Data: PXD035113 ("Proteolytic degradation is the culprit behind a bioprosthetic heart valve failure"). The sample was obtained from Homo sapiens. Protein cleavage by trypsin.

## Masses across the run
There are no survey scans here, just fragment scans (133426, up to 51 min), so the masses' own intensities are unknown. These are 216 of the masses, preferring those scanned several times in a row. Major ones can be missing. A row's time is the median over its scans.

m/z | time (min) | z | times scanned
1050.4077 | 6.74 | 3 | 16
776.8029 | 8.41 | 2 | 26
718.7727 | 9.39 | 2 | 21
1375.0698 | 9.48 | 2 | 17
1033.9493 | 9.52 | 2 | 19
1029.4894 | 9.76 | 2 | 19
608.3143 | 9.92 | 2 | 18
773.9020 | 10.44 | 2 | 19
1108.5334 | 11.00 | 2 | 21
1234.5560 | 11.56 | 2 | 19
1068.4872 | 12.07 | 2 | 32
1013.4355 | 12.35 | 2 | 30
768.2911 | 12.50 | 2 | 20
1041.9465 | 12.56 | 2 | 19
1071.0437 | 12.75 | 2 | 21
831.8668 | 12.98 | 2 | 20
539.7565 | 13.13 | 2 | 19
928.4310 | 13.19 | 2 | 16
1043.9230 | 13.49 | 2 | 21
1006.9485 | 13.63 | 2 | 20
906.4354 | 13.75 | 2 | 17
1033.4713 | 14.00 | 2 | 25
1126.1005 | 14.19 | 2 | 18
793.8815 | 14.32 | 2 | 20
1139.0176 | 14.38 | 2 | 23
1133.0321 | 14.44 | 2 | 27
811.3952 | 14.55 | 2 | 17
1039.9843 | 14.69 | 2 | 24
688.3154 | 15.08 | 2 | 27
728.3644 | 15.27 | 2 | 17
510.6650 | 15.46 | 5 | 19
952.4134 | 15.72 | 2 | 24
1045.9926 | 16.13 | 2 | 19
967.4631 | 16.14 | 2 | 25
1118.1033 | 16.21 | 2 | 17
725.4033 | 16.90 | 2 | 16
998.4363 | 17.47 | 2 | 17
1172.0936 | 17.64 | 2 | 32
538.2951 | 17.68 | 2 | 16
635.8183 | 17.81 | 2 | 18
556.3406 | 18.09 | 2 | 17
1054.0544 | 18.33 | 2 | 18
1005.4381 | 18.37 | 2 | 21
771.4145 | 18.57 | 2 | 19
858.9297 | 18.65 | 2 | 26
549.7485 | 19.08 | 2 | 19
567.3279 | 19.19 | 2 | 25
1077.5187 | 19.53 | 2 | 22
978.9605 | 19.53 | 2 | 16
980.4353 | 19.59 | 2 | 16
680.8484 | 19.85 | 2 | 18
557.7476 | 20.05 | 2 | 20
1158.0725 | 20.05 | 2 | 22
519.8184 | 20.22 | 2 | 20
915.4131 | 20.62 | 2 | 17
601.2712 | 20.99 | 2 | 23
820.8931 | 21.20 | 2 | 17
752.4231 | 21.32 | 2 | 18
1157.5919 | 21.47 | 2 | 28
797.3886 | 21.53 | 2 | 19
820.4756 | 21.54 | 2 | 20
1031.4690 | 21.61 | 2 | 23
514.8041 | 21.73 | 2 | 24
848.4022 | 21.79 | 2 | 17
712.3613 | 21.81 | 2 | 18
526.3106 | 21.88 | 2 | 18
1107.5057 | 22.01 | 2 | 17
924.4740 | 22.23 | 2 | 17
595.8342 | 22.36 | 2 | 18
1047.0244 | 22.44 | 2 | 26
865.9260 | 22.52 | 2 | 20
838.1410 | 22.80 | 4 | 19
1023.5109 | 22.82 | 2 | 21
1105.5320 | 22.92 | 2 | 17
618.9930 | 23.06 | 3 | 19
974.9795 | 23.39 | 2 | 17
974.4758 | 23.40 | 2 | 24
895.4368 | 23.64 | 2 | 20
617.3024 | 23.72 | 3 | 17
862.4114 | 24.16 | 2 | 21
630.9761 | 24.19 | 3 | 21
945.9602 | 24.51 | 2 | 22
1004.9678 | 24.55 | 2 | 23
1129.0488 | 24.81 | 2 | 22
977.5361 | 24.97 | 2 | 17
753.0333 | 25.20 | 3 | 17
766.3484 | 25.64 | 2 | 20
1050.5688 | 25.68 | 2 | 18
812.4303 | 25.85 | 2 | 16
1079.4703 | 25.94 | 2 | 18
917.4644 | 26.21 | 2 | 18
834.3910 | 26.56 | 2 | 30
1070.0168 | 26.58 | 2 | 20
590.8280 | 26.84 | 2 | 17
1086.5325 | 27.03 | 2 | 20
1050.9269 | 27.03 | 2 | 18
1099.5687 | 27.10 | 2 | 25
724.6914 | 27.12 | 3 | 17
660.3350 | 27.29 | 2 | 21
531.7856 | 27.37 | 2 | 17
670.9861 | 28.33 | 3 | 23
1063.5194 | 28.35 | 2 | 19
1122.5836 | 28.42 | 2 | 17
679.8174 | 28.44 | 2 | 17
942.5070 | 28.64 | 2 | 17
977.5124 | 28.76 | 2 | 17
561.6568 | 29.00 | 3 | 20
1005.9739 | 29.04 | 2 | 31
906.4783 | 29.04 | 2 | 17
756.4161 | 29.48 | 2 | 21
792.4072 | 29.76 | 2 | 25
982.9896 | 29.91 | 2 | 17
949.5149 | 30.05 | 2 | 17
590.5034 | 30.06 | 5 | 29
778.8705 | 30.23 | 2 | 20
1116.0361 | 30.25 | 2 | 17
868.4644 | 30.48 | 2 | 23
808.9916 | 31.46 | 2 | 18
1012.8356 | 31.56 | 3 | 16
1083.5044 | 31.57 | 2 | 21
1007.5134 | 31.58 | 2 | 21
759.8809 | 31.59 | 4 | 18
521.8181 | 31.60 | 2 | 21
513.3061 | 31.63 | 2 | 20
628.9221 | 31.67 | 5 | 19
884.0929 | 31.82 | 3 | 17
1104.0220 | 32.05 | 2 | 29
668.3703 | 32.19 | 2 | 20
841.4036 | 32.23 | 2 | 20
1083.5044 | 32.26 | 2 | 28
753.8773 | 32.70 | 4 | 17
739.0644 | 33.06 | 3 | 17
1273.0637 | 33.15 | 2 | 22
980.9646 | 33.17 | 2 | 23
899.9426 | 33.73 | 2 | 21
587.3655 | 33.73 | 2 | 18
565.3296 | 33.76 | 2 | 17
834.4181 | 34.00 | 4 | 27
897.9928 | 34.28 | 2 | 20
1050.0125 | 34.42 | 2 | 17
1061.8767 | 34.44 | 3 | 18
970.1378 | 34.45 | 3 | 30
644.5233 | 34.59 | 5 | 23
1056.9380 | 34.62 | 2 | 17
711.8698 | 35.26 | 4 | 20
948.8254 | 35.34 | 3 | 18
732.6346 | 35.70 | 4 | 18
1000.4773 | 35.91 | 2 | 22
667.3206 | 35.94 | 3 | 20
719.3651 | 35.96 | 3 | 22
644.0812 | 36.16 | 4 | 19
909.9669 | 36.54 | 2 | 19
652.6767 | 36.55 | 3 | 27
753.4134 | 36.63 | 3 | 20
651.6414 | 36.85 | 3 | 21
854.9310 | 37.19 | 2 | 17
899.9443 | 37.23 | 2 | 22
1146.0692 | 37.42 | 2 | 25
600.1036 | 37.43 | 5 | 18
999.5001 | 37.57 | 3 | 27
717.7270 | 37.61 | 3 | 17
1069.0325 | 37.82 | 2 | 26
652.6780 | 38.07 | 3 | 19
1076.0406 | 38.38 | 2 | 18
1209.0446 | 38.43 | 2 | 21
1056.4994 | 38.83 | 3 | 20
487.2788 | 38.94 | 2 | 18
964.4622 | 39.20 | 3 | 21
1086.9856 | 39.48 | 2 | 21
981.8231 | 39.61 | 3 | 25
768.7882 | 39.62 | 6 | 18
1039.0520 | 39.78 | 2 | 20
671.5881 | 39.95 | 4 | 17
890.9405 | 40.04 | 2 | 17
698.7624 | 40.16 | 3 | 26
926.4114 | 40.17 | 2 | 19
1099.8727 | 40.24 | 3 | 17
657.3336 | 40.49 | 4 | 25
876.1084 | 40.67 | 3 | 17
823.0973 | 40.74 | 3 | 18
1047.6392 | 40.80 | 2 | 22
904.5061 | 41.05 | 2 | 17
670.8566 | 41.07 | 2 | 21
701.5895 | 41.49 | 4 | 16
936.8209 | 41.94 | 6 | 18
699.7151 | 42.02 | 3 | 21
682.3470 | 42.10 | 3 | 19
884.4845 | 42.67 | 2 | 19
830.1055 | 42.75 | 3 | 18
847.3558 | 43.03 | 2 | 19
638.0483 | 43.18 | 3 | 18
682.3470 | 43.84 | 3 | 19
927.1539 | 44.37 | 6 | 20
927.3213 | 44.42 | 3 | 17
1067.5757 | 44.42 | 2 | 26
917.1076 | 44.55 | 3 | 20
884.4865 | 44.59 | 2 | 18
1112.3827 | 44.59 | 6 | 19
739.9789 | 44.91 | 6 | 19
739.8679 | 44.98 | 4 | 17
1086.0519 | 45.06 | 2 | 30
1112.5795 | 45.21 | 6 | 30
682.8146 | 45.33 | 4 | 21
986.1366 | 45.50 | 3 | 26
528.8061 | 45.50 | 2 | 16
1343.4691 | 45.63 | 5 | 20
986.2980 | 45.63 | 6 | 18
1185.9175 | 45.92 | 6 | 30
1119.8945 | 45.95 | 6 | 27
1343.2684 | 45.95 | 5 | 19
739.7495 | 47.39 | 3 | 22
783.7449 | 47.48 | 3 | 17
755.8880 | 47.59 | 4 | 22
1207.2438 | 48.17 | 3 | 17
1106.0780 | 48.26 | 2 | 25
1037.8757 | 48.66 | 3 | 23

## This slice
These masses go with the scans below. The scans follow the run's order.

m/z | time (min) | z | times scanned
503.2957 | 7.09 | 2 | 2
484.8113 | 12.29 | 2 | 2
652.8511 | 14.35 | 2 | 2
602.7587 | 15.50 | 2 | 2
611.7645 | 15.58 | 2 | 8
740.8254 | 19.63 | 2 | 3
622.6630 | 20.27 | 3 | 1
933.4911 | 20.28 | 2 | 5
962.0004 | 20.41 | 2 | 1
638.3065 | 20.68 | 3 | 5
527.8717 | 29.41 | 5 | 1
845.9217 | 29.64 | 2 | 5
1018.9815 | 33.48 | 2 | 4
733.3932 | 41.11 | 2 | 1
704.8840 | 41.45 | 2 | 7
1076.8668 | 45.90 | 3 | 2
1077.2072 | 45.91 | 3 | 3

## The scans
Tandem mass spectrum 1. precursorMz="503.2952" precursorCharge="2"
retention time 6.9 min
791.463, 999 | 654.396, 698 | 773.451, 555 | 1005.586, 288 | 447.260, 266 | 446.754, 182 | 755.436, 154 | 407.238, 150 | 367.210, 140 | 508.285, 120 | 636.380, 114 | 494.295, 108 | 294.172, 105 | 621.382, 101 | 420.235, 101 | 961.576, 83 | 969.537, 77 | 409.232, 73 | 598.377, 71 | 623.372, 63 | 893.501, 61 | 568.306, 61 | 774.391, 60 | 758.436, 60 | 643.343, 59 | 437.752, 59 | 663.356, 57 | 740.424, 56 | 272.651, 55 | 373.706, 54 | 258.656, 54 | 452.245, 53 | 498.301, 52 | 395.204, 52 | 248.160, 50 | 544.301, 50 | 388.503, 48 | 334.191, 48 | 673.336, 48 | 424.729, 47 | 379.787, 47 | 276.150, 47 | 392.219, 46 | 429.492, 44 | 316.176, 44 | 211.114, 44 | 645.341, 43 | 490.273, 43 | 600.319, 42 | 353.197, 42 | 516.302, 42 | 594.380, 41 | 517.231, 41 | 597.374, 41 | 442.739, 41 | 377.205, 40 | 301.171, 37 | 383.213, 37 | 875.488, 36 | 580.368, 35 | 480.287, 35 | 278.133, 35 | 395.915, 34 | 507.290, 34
Peak annotations: y7 791.463, y6 654.396, y7-18 773.451, prec 1005.586, y8^2+ 446.754, y3-18 367.210, b5 508.285, y6-18 636.380, prec-18^2+ 494.295, b6 621.382, b7 758.436, y8-18^2+ 437.752, b7-18 740.424, y4 498.301, int. THGV 395.204, y2 248.160, b3-18 334.191, b5-18 490.273, y5 597.374, y8-17 875.488, y4-18 480.287
Likeliest peptide: LTHGVLHTK (0.99)

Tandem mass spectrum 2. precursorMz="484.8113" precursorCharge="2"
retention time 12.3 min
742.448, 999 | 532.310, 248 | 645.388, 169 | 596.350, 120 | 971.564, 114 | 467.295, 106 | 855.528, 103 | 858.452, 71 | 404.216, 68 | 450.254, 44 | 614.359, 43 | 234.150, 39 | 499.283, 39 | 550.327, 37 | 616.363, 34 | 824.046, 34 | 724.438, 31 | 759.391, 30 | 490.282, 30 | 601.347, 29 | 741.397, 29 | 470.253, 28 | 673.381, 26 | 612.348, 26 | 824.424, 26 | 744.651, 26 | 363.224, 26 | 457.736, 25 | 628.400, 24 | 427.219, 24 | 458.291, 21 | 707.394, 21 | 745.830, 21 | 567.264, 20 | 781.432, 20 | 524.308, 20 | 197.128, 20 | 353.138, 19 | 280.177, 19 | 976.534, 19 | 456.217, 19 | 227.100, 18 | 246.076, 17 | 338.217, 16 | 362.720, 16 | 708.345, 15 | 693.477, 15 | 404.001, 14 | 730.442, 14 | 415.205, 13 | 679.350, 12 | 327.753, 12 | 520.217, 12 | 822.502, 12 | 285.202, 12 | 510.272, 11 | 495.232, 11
Peak annotations: y7 742.448, y5 532.310, y6 645.388, int. PLKGA 467.295, y8 855.528, y4 404.216, y7-18 724.438, y7-18^2+ 362.720, b7 693.477, b8 822.502
Likeliest peptide: LLPLKGAEK (0.99)

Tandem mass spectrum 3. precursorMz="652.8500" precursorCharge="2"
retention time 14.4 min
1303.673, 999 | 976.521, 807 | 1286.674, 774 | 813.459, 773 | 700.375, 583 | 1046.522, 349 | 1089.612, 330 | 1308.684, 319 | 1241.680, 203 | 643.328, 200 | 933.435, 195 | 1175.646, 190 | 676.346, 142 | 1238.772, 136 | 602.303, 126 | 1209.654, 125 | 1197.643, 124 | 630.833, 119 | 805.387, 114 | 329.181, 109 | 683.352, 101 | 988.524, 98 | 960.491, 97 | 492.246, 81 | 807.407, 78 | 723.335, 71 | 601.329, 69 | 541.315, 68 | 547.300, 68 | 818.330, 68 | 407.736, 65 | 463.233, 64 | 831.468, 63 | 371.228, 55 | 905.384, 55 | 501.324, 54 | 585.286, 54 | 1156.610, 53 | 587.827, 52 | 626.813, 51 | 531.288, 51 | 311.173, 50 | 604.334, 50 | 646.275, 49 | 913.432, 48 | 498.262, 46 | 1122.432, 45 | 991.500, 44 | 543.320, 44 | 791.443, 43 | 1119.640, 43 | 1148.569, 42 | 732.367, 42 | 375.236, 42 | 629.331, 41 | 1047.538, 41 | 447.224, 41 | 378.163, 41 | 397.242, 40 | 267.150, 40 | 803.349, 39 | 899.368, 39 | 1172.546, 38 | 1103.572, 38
Peak annotations: y8 976.521, y7 813.459, y6 700.375, y9 1089.612, b3 329.181, y6-17 683.352, b4 492.246, b3-18 311.173, y3 375.236
Likeliest peptide: NTLYLQT[-18.0106]NSLR (0.85)

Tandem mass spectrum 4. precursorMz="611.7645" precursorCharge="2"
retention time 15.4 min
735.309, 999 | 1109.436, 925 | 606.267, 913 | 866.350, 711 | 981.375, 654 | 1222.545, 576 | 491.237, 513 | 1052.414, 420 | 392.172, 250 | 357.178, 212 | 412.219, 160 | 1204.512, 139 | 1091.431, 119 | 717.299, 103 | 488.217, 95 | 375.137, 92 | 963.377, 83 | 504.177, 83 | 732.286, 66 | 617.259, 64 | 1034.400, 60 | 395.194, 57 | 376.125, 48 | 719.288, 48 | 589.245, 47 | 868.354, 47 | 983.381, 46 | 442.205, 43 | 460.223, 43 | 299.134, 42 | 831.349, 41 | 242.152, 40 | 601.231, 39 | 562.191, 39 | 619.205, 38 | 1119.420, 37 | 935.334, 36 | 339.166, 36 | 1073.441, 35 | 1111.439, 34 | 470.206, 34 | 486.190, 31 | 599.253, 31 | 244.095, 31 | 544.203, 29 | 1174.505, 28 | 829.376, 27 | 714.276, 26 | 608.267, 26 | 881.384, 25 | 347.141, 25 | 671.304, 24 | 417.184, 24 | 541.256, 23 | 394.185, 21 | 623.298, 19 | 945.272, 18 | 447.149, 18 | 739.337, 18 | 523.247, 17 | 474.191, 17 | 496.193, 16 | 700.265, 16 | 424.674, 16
Peak annotations: y6 735.309, y10 1109.436, y5 606.267, y7 866.350, y8 981.375, y4 491.237, y9 1052.414, y3 392.172, b4 357.178, y10-18 1091.431, y6-18 717.299, b5 488.217, int. EDVC[+57.0215] 504.177, b7 732.286, b6 617.259, y9-18 1034.400, y5-17 589.245, a5 460.223, b8 831.349, b3 242.152, b4-18 339.166, b5-18 470.206, b6-18 599.253, int. GAD 244.095, b7-18 714.276, y7-18^2+ 424.674
Likeliest peptide: LGADMEDVC[+57.0215]GR (0.99)

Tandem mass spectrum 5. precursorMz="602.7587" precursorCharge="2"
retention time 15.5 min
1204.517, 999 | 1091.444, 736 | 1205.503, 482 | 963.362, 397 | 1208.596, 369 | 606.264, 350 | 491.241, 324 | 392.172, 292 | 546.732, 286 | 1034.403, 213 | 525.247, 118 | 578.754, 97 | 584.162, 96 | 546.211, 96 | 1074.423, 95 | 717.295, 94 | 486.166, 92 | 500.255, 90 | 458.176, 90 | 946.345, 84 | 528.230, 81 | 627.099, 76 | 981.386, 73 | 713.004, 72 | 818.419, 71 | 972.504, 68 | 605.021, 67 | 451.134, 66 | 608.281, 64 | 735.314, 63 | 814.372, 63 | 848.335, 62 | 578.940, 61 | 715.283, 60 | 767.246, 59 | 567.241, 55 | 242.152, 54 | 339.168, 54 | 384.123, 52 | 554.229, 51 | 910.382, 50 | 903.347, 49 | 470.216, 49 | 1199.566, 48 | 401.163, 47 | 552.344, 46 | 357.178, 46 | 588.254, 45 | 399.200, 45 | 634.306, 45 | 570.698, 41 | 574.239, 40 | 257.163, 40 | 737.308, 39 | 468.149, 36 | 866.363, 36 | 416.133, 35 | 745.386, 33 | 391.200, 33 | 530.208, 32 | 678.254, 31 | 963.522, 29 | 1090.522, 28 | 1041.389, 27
Compared with scan 4, this peptide measures about 18.01 Da lighter. Recurring here: scan 4's b3, y3, y4, y5, y6 and y7. Shifted by that mass: scan 4's b4 to 339.168, b5 to 470.216, y8 to 963.362, y9 to 1034.403, y10 to 1091.444.
Peak annotations: prec 1204.517, y10 1091.444, y8 963.362, y5 606.264, y4 491.241, y3 392.172, y9 1034.403, y10^2+ 546.211, y6-18 717.295, y8-17 946.345, y6 735.314, y7-18 848.335, b3 242.152, b4 339.168, b5 470.216, y5-18 588.254, y7 866.363
Likeliest peptide: LGAD[-18.0106]MEDVC[+57.0215]GR (0.70) / LGADME[-18.0106]DVC[+57.0215]GR (0.10)

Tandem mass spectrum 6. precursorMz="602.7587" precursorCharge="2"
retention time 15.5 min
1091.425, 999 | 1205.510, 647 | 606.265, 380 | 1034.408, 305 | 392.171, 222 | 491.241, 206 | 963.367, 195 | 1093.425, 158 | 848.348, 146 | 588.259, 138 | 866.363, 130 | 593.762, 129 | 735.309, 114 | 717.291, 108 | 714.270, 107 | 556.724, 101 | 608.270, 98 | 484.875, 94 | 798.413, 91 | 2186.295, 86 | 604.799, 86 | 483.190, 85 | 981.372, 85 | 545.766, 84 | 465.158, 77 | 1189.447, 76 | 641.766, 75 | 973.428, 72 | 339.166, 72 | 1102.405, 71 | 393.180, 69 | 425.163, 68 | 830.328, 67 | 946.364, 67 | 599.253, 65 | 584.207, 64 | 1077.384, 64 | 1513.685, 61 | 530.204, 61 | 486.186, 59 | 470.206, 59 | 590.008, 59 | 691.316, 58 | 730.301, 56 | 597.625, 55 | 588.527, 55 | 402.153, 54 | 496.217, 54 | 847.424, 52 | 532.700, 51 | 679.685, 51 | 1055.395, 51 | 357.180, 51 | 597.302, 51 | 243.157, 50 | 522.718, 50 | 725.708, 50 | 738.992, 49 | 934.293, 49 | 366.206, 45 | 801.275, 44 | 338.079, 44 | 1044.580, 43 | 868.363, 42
Compared with scan 4, the neutral mass is about 18.01 Da lighter. Recurring here: scan 4's y3, y4, y5, y6 and y7. Shifted by that mass: scan 4's b4 to 339.166, b5 to 470.206, b6 to 599.253, b7 to 714.270, y8 to 963.367.
Peak annotations: y10 1091.425, y5 606.265, y9 1034.408, y3 392.171, y4 491.241, y8 963.367, y7-18 848.348, y5-18 588.259, y7 866.363, prec-18^2+ 593.762, y6 735.309, y6-18 717.291, b7 714.270, b4 339.166, y7-17^2+ 425.163, b6 599.253, b5 470.206
Likeliest peptide: LGAD[-18.0106]MEDVC[+57.0215]GR (0.70) / LGADME[-18.0106]DVC[+57.0215]GR (0.10) / LGADMED[-18.0106]VC[+57.0215]GR (0.05)

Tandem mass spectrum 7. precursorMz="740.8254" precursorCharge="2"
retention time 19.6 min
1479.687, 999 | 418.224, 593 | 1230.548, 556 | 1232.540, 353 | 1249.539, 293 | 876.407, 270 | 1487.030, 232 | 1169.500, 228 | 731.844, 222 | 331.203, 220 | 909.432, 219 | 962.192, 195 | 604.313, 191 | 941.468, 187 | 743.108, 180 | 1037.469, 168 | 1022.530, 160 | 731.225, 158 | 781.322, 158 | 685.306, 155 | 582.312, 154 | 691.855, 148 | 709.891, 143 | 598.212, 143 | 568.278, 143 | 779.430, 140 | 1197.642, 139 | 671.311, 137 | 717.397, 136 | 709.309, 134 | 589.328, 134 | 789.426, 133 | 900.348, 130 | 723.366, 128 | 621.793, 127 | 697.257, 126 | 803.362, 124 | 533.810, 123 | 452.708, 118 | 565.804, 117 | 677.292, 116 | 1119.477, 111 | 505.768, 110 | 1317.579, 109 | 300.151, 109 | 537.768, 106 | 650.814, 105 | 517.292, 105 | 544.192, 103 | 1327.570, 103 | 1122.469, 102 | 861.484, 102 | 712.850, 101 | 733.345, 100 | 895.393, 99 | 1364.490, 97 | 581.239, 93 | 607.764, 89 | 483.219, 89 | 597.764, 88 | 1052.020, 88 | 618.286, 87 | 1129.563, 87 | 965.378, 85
Peak annotations: y4 418.224, y10 1230.548, y3 331.203, y8 941.468, y11 1317.579, y5 517.292
Likeliest peptide: YSC[+57.0215]EYNFVSPSK (0.99)

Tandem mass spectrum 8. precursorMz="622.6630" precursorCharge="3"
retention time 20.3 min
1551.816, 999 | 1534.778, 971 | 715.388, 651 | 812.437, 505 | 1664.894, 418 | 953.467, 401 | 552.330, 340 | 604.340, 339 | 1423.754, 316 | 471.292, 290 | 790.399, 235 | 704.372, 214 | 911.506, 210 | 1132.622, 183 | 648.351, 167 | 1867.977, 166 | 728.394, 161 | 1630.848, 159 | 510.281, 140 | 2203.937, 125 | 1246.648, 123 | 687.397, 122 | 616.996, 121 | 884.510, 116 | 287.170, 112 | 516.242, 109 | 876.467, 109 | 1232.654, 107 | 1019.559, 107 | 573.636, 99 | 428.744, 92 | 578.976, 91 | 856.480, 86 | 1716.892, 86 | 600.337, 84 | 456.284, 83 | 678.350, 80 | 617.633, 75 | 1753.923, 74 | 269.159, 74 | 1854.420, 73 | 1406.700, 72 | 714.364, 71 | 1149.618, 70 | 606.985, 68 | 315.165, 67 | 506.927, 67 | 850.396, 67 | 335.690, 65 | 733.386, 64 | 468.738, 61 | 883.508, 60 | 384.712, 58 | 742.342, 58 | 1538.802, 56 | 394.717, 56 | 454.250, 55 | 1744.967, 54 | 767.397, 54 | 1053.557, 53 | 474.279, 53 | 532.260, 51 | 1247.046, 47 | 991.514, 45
Peak annotations: y12 1551.816, y12-17 1534.778, y13 1664.894, y11 1423.754, y4 471.292, y9 1132.622, y10^2+ 648.351, y6 728.394, y8^2+ 510.281, prec-17^3+ 616.996, a4 287.170, y14^2+ 876.467, y8 1019.559, y7^2+ 428.744, y7 856.480, y5 600.337, b4 315.165, y12-18^2+ 767.397
Likeliest peptide: GGSIQQYIYKQEPVQK (0.99)
Apparently also in the isolation window: RPALNYPVYGETTQVR, 3+, precursor 621.99. Ions: y5 604.340, b6 715.388, y6 733.386, y7 790.399, b7 812.437, b8 911.506, y8 953.467

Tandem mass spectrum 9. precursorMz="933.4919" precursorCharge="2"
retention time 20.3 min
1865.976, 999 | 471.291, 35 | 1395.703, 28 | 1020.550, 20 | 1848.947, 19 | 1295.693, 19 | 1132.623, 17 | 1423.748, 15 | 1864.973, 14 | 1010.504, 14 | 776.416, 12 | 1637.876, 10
Same neutral mass as scan 8, in a different charge state and at about the same time. Recurring here: scan 8's y4, y9 and y11.
Peak annotations: prec 1865.976, y4 471.291, b12 1395.703, y10 1295.693, y9 1132.623, y11 1423.748, b9 1010.504, y12^2+ 776.416
Likeliest peptide: GGSIQQYIYKQEPVQK (0.90)

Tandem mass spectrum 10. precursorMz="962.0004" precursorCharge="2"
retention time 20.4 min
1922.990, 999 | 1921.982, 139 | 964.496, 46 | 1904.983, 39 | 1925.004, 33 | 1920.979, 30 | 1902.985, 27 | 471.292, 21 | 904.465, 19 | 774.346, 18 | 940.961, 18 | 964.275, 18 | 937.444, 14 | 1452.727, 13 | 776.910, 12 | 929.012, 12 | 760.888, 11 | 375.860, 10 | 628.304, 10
Peak annotations: prec 1922.990, y4 471.292, b8 904.465, b7-17 774.346, b12 1452.727, b6 628.304
Likeliest peptide: [+57.0215]-GGSIQQYIYKQEPVQK (0.30)

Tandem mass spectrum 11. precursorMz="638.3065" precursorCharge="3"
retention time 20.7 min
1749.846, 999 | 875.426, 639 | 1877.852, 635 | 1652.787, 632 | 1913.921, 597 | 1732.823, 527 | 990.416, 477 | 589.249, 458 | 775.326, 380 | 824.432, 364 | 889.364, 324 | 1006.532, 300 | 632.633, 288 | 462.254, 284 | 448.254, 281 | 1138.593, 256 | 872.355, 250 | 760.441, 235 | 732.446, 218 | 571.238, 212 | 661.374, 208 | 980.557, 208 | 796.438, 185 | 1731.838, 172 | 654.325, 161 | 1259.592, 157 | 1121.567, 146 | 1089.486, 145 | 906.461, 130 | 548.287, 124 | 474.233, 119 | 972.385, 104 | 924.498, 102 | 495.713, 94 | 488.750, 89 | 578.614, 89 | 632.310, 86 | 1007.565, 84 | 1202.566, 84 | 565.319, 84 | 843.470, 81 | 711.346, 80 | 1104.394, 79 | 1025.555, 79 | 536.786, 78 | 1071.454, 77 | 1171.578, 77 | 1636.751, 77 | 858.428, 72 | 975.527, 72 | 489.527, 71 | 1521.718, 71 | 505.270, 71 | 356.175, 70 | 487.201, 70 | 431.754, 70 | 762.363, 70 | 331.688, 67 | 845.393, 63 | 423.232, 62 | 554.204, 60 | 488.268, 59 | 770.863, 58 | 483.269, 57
Peak annotations: none made
Likeliest peptide: unidentified

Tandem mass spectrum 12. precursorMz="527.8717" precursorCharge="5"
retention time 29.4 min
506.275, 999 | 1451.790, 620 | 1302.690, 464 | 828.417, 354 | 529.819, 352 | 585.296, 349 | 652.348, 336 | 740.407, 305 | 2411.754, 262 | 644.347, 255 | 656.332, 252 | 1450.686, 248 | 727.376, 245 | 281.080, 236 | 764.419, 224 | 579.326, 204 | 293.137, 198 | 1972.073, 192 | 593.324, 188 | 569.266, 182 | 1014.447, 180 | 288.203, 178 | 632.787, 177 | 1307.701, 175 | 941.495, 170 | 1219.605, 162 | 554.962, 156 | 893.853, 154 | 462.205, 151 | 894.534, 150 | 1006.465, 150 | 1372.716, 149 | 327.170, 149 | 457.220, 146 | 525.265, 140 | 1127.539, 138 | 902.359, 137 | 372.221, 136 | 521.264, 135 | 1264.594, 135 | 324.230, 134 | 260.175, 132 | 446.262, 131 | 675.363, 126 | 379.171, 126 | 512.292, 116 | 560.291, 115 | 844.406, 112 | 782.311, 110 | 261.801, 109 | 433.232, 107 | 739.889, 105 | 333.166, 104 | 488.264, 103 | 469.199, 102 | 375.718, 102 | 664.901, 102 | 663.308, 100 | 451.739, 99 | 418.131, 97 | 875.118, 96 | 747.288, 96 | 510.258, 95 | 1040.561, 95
Peak annotations: y7 828.417, y4 585.296, y5 656.332, y6 727.376, b10 1014.447, y2 288.203, b12^2+ 632.787, y8 941.495, b11 1127.539, b12 1264.594, b4 379.171, b8-18 782.311, y9 1040.561
Likeliest peptide: PGSHFC[+57.0215]GGTLIHPSFVLTAAHC[+57.0215]LR (0.90)

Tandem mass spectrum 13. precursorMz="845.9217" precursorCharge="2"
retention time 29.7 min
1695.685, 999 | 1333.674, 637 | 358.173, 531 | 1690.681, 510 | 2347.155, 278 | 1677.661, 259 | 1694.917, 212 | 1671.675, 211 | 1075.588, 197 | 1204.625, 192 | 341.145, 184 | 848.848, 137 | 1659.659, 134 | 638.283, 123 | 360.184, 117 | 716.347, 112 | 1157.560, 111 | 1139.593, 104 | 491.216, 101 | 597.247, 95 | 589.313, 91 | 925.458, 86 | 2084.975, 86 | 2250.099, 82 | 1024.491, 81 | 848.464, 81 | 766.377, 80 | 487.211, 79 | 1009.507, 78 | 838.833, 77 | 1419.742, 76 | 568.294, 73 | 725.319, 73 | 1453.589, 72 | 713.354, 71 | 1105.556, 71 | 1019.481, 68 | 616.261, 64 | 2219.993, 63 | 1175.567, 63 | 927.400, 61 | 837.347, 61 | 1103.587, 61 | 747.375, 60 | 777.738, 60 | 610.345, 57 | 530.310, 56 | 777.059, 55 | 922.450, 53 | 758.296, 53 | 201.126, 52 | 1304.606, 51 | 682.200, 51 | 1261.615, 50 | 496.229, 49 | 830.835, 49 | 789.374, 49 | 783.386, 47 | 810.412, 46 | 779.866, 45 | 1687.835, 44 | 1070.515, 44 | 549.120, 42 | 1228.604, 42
Peak annotations: b11 1333.674, y3 358.173, b9 1075.588, b10 1204.625, y3-17 341.145, b5 638.283, b4 491.216, y8 925.458, b6 766.377, y4 487.211, y5 616.261, y7-18 810.412
Likeliest peptide: VFDEFKPLVEEPQN (0.90)

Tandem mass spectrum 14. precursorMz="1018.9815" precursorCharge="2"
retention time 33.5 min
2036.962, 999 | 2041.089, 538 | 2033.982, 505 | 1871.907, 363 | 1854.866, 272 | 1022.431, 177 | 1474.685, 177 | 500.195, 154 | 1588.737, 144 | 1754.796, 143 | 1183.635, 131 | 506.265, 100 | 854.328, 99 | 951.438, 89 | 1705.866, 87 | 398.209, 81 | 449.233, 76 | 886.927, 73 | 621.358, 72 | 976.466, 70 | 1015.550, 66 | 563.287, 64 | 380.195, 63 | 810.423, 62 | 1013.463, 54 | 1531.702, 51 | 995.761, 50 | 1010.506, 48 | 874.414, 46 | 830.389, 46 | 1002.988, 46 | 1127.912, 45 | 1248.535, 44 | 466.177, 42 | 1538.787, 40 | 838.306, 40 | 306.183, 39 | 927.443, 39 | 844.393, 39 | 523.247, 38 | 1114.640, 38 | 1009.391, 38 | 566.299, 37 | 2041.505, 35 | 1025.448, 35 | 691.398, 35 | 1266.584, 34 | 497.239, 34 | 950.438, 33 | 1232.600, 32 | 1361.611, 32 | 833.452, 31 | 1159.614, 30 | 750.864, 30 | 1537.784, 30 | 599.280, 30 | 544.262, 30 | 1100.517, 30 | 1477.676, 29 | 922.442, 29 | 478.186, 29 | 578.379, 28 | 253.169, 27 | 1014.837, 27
Peak annotations: prec 2036.962, b18 1871.907, b9 1022.431, b13 1474.685, b4 500.195, b15 1588.737, b17-18 1754.796, y12 1183.635, y5 506.265, b7 854.328, y4 449.233, b17^2+ 886.927, y10 1015.550, y6 563.287, b14 1531.702, b11 1248.535, y15 13C 1538.787, b18-18^2+ 927.443, b12 1361.611, y15 1537.784
Likeliest peptide: THTC[+57.0215]PPC[+57.0215]PAPELLGGPSVF (0.99)

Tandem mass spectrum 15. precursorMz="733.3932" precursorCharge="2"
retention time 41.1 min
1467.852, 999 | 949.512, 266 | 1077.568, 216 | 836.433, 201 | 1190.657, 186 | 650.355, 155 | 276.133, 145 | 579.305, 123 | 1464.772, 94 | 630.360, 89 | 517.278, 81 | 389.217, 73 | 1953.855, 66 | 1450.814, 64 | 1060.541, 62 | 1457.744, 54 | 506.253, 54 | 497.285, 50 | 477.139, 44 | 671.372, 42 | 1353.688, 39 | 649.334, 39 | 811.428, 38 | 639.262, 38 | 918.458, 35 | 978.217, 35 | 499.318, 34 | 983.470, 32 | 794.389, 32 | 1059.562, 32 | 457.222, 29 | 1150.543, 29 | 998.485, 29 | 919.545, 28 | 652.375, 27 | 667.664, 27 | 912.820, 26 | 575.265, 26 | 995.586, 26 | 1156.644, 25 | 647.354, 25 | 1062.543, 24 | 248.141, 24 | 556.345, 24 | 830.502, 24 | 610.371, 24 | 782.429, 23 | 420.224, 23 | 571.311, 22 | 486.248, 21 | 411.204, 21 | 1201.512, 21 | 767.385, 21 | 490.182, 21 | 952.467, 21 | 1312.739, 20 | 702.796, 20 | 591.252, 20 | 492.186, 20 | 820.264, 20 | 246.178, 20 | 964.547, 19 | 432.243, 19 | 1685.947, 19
Peak annotations: y8 949.512, y9 1077.568, y7 836.433, y10 1190.657, y6 650.355, b2 276.133, y5 579.305, b5 630.360, b4 517.278, b3 389.217, y9-17 1060.541, y9-18 1059.562, a2 248.141, y2 246.178, y4 432.243
Likeliest peptide: [+57.0215]-AFIQLWAFDAVK (0.70)

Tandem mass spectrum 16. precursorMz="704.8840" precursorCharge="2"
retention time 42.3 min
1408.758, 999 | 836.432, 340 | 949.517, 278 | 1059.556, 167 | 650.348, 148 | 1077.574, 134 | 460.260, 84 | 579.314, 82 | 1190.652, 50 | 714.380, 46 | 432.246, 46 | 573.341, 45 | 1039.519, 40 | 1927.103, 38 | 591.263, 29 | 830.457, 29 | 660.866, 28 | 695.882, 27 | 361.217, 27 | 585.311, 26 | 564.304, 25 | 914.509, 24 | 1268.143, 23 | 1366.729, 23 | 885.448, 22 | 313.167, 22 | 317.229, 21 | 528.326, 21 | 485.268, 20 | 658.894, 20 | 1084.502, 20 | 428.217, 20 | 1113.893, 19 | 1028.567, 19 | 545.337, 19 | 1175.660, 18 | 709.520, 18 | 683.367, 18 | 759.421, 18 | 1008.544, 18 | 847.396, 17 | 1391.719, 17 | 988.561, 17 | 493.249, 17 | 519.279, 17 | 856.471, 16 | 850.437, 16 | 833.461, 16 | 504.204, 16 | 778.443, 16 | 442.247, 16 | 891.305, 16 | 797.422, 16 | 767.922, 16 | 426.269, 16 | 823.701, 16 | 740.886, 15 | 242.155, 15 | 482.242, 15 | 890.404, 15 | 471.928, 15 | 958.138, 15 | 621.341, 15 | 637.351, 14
Peak annotations: prec 1408.758, y7 836.432, y8 949.517, y9-18 1059.556, y6 650.348, y9 1077.574, b4 460.260, y5 579.314, y10 1190.652, y4 432.246, b5 573.341, b7 830.457, prec-18^2+ 695.882, b6 759.421, b4-18 442.247
Likeliest peptide: AFIQLWAFDAVK (0.99)

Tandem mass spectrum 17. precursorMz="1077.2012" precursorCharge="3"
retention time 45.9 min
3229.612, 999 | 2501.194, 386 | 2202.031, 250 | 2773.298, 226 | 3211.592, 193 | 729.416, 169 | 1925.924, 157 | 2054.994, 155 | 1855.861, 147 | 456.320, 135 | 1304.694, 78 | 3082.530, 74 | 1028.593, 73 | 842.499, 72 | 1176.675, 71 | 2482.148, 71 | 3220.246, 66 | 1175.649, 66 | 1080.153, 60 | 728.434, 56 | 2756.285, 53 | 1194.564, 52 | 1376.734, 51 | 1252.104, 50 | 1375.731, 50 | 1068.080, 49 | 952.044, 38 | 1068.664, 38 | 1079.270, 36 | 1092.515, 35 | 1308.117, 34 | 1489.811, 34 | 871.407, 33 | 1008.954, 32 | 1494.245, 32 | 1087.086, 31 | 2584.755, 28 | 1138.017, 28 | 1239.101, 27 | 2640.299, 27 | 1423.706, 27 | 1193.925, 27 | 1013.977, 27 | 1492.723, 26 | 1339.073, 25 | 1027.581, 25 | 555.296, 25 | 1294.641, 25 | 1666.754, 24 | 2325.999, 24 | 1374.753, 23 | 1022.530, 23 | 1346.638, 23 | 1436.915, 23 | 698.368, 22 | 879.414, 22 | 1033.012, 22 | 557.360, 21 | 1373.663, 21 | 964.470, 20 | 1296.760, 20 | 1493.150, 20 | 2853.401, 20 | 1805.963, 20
Peak annotations: prec 3229.612, b22 2501.194, b20 2202.031, y7 729.416, b18 1925.924, b19 2054.994, y4 456.320, y11 1304.694, y28 3082.530, y9 1028.593, y8 842.499, y10 1175.649, b25-18 2756.285, b21^2+ 1194.564, y12 13C 1376.734, y12 1375.731, b20-18^2+ 1092.515, b16^2+ 871.407, b27^2+ 1492.723, b11 1294.641, b15-18 1666.754, y5 557.360
Likeliest peptide: FPAPVHIC[+57.0215]VSWESSSGIAEFWIN[+0.9840]GTPLVK (0.85)

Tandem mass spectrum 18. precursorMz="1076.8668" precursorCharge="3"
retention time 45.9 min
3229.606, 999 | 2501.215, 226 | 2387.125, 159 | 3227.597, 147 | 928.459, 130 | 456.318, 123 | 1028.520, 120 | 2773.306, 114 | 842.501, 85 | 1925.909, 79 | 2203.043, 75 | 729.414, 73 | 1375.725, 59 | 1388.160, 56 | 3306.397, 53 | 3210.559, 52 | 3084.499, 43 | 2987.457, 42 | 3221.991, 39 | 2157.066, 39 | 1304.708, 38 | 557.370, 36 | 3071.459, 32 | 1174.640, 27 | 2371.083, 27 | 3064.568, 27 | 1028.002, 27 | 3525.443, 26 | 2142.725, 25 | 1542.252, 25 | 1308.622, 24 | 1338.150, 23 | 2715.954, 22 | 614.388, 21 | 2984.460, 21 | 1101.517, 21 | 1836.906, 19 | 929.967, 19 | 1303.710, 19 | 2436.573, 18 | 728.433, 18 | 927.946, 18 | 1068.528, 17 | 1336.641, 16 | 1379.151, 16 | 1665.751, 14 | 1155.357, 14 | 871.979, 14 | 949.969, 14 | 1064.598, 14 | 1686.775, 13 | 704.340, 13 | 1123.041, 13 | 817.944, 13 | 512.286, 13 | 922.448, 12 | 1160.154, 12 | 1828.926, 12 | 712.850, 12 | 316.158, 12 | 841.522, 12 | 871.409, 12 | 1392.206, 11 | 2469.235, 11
Compared with scan 17, this peptide measures about 1.00 Da lighter. Shared peaks include scan 17's b16^2+, b18, b22, y4 and y5. Moved by the same mass: that scan's y10 to 1174.640, y11 to 1303.710.
Peak annotations: b22 2501.215, y4 456.318, b25 2773.306, b18 1925.909, y5 557.370, y10 1174.640, y28-17 3064.568, b19^2+ 1028.002, y6 614.388, y27 2984.460, b20^2+ 1101.517, b17-18 1836.906, y11 1303.710, y7 728.433, b17^2+ 927.946, b24^2+ 1336.641, b5 512.286, b8 922.448, y8 841.522, b16^2+ 871.409
Likeliest peptide: FPAPVHIC[+57.0215]VSWESSSGIAEFWINGTPLVK (0.90)

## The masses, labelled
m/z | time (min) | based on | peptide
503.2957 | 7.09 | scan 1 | LTHGVLHTK
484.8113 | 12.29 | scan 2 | LLPLKGAEK
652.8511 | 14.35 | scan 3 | NTLYLQT[-18.0106]NSLR
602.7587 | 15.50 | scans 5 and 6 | LGAD[-18.0106]MEDVC[+57.0215]GR (site uncertain)
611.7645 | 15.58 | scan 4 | LGADMEDVC[+57.0215]GR
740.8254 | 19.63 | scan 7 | YSC[+57.0215]EYNFVSPSK
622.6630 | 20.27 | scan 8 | GGSIQQYIYKQEPVQK
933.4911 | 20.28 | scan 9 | GGSIQQYIYKQEPVQK
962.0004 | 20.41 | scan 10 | [+57.0215]-GGSIQQYIYKQEPVQK (only a guess)
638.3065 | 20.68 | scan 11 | unknown
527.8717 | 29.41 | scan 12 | PGSHFC[+57.0215]GGTLIHPSFVLTAAHC[+57.0215]LR
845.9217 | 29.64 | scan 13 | VFDEFKPLVEEPQN
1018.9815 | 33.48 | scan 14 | THTC[+57.0215]PPC[+57.0215]PAPELLGGPSVF
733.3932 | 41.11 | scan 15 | [+57.0215]-AFIQLWAFDAVK (uncertain)
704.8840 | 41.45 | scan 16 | AFIQLWAFDAVK
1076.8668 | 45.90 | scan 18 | FPAPVHIC[+57.0215]VSWESSSGIAEFWINGTPLVK
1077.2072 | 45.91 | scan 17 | FPAPVHIC[+57.0215]VSWESSSGIAEFWIN[+0.9840]GTPLVK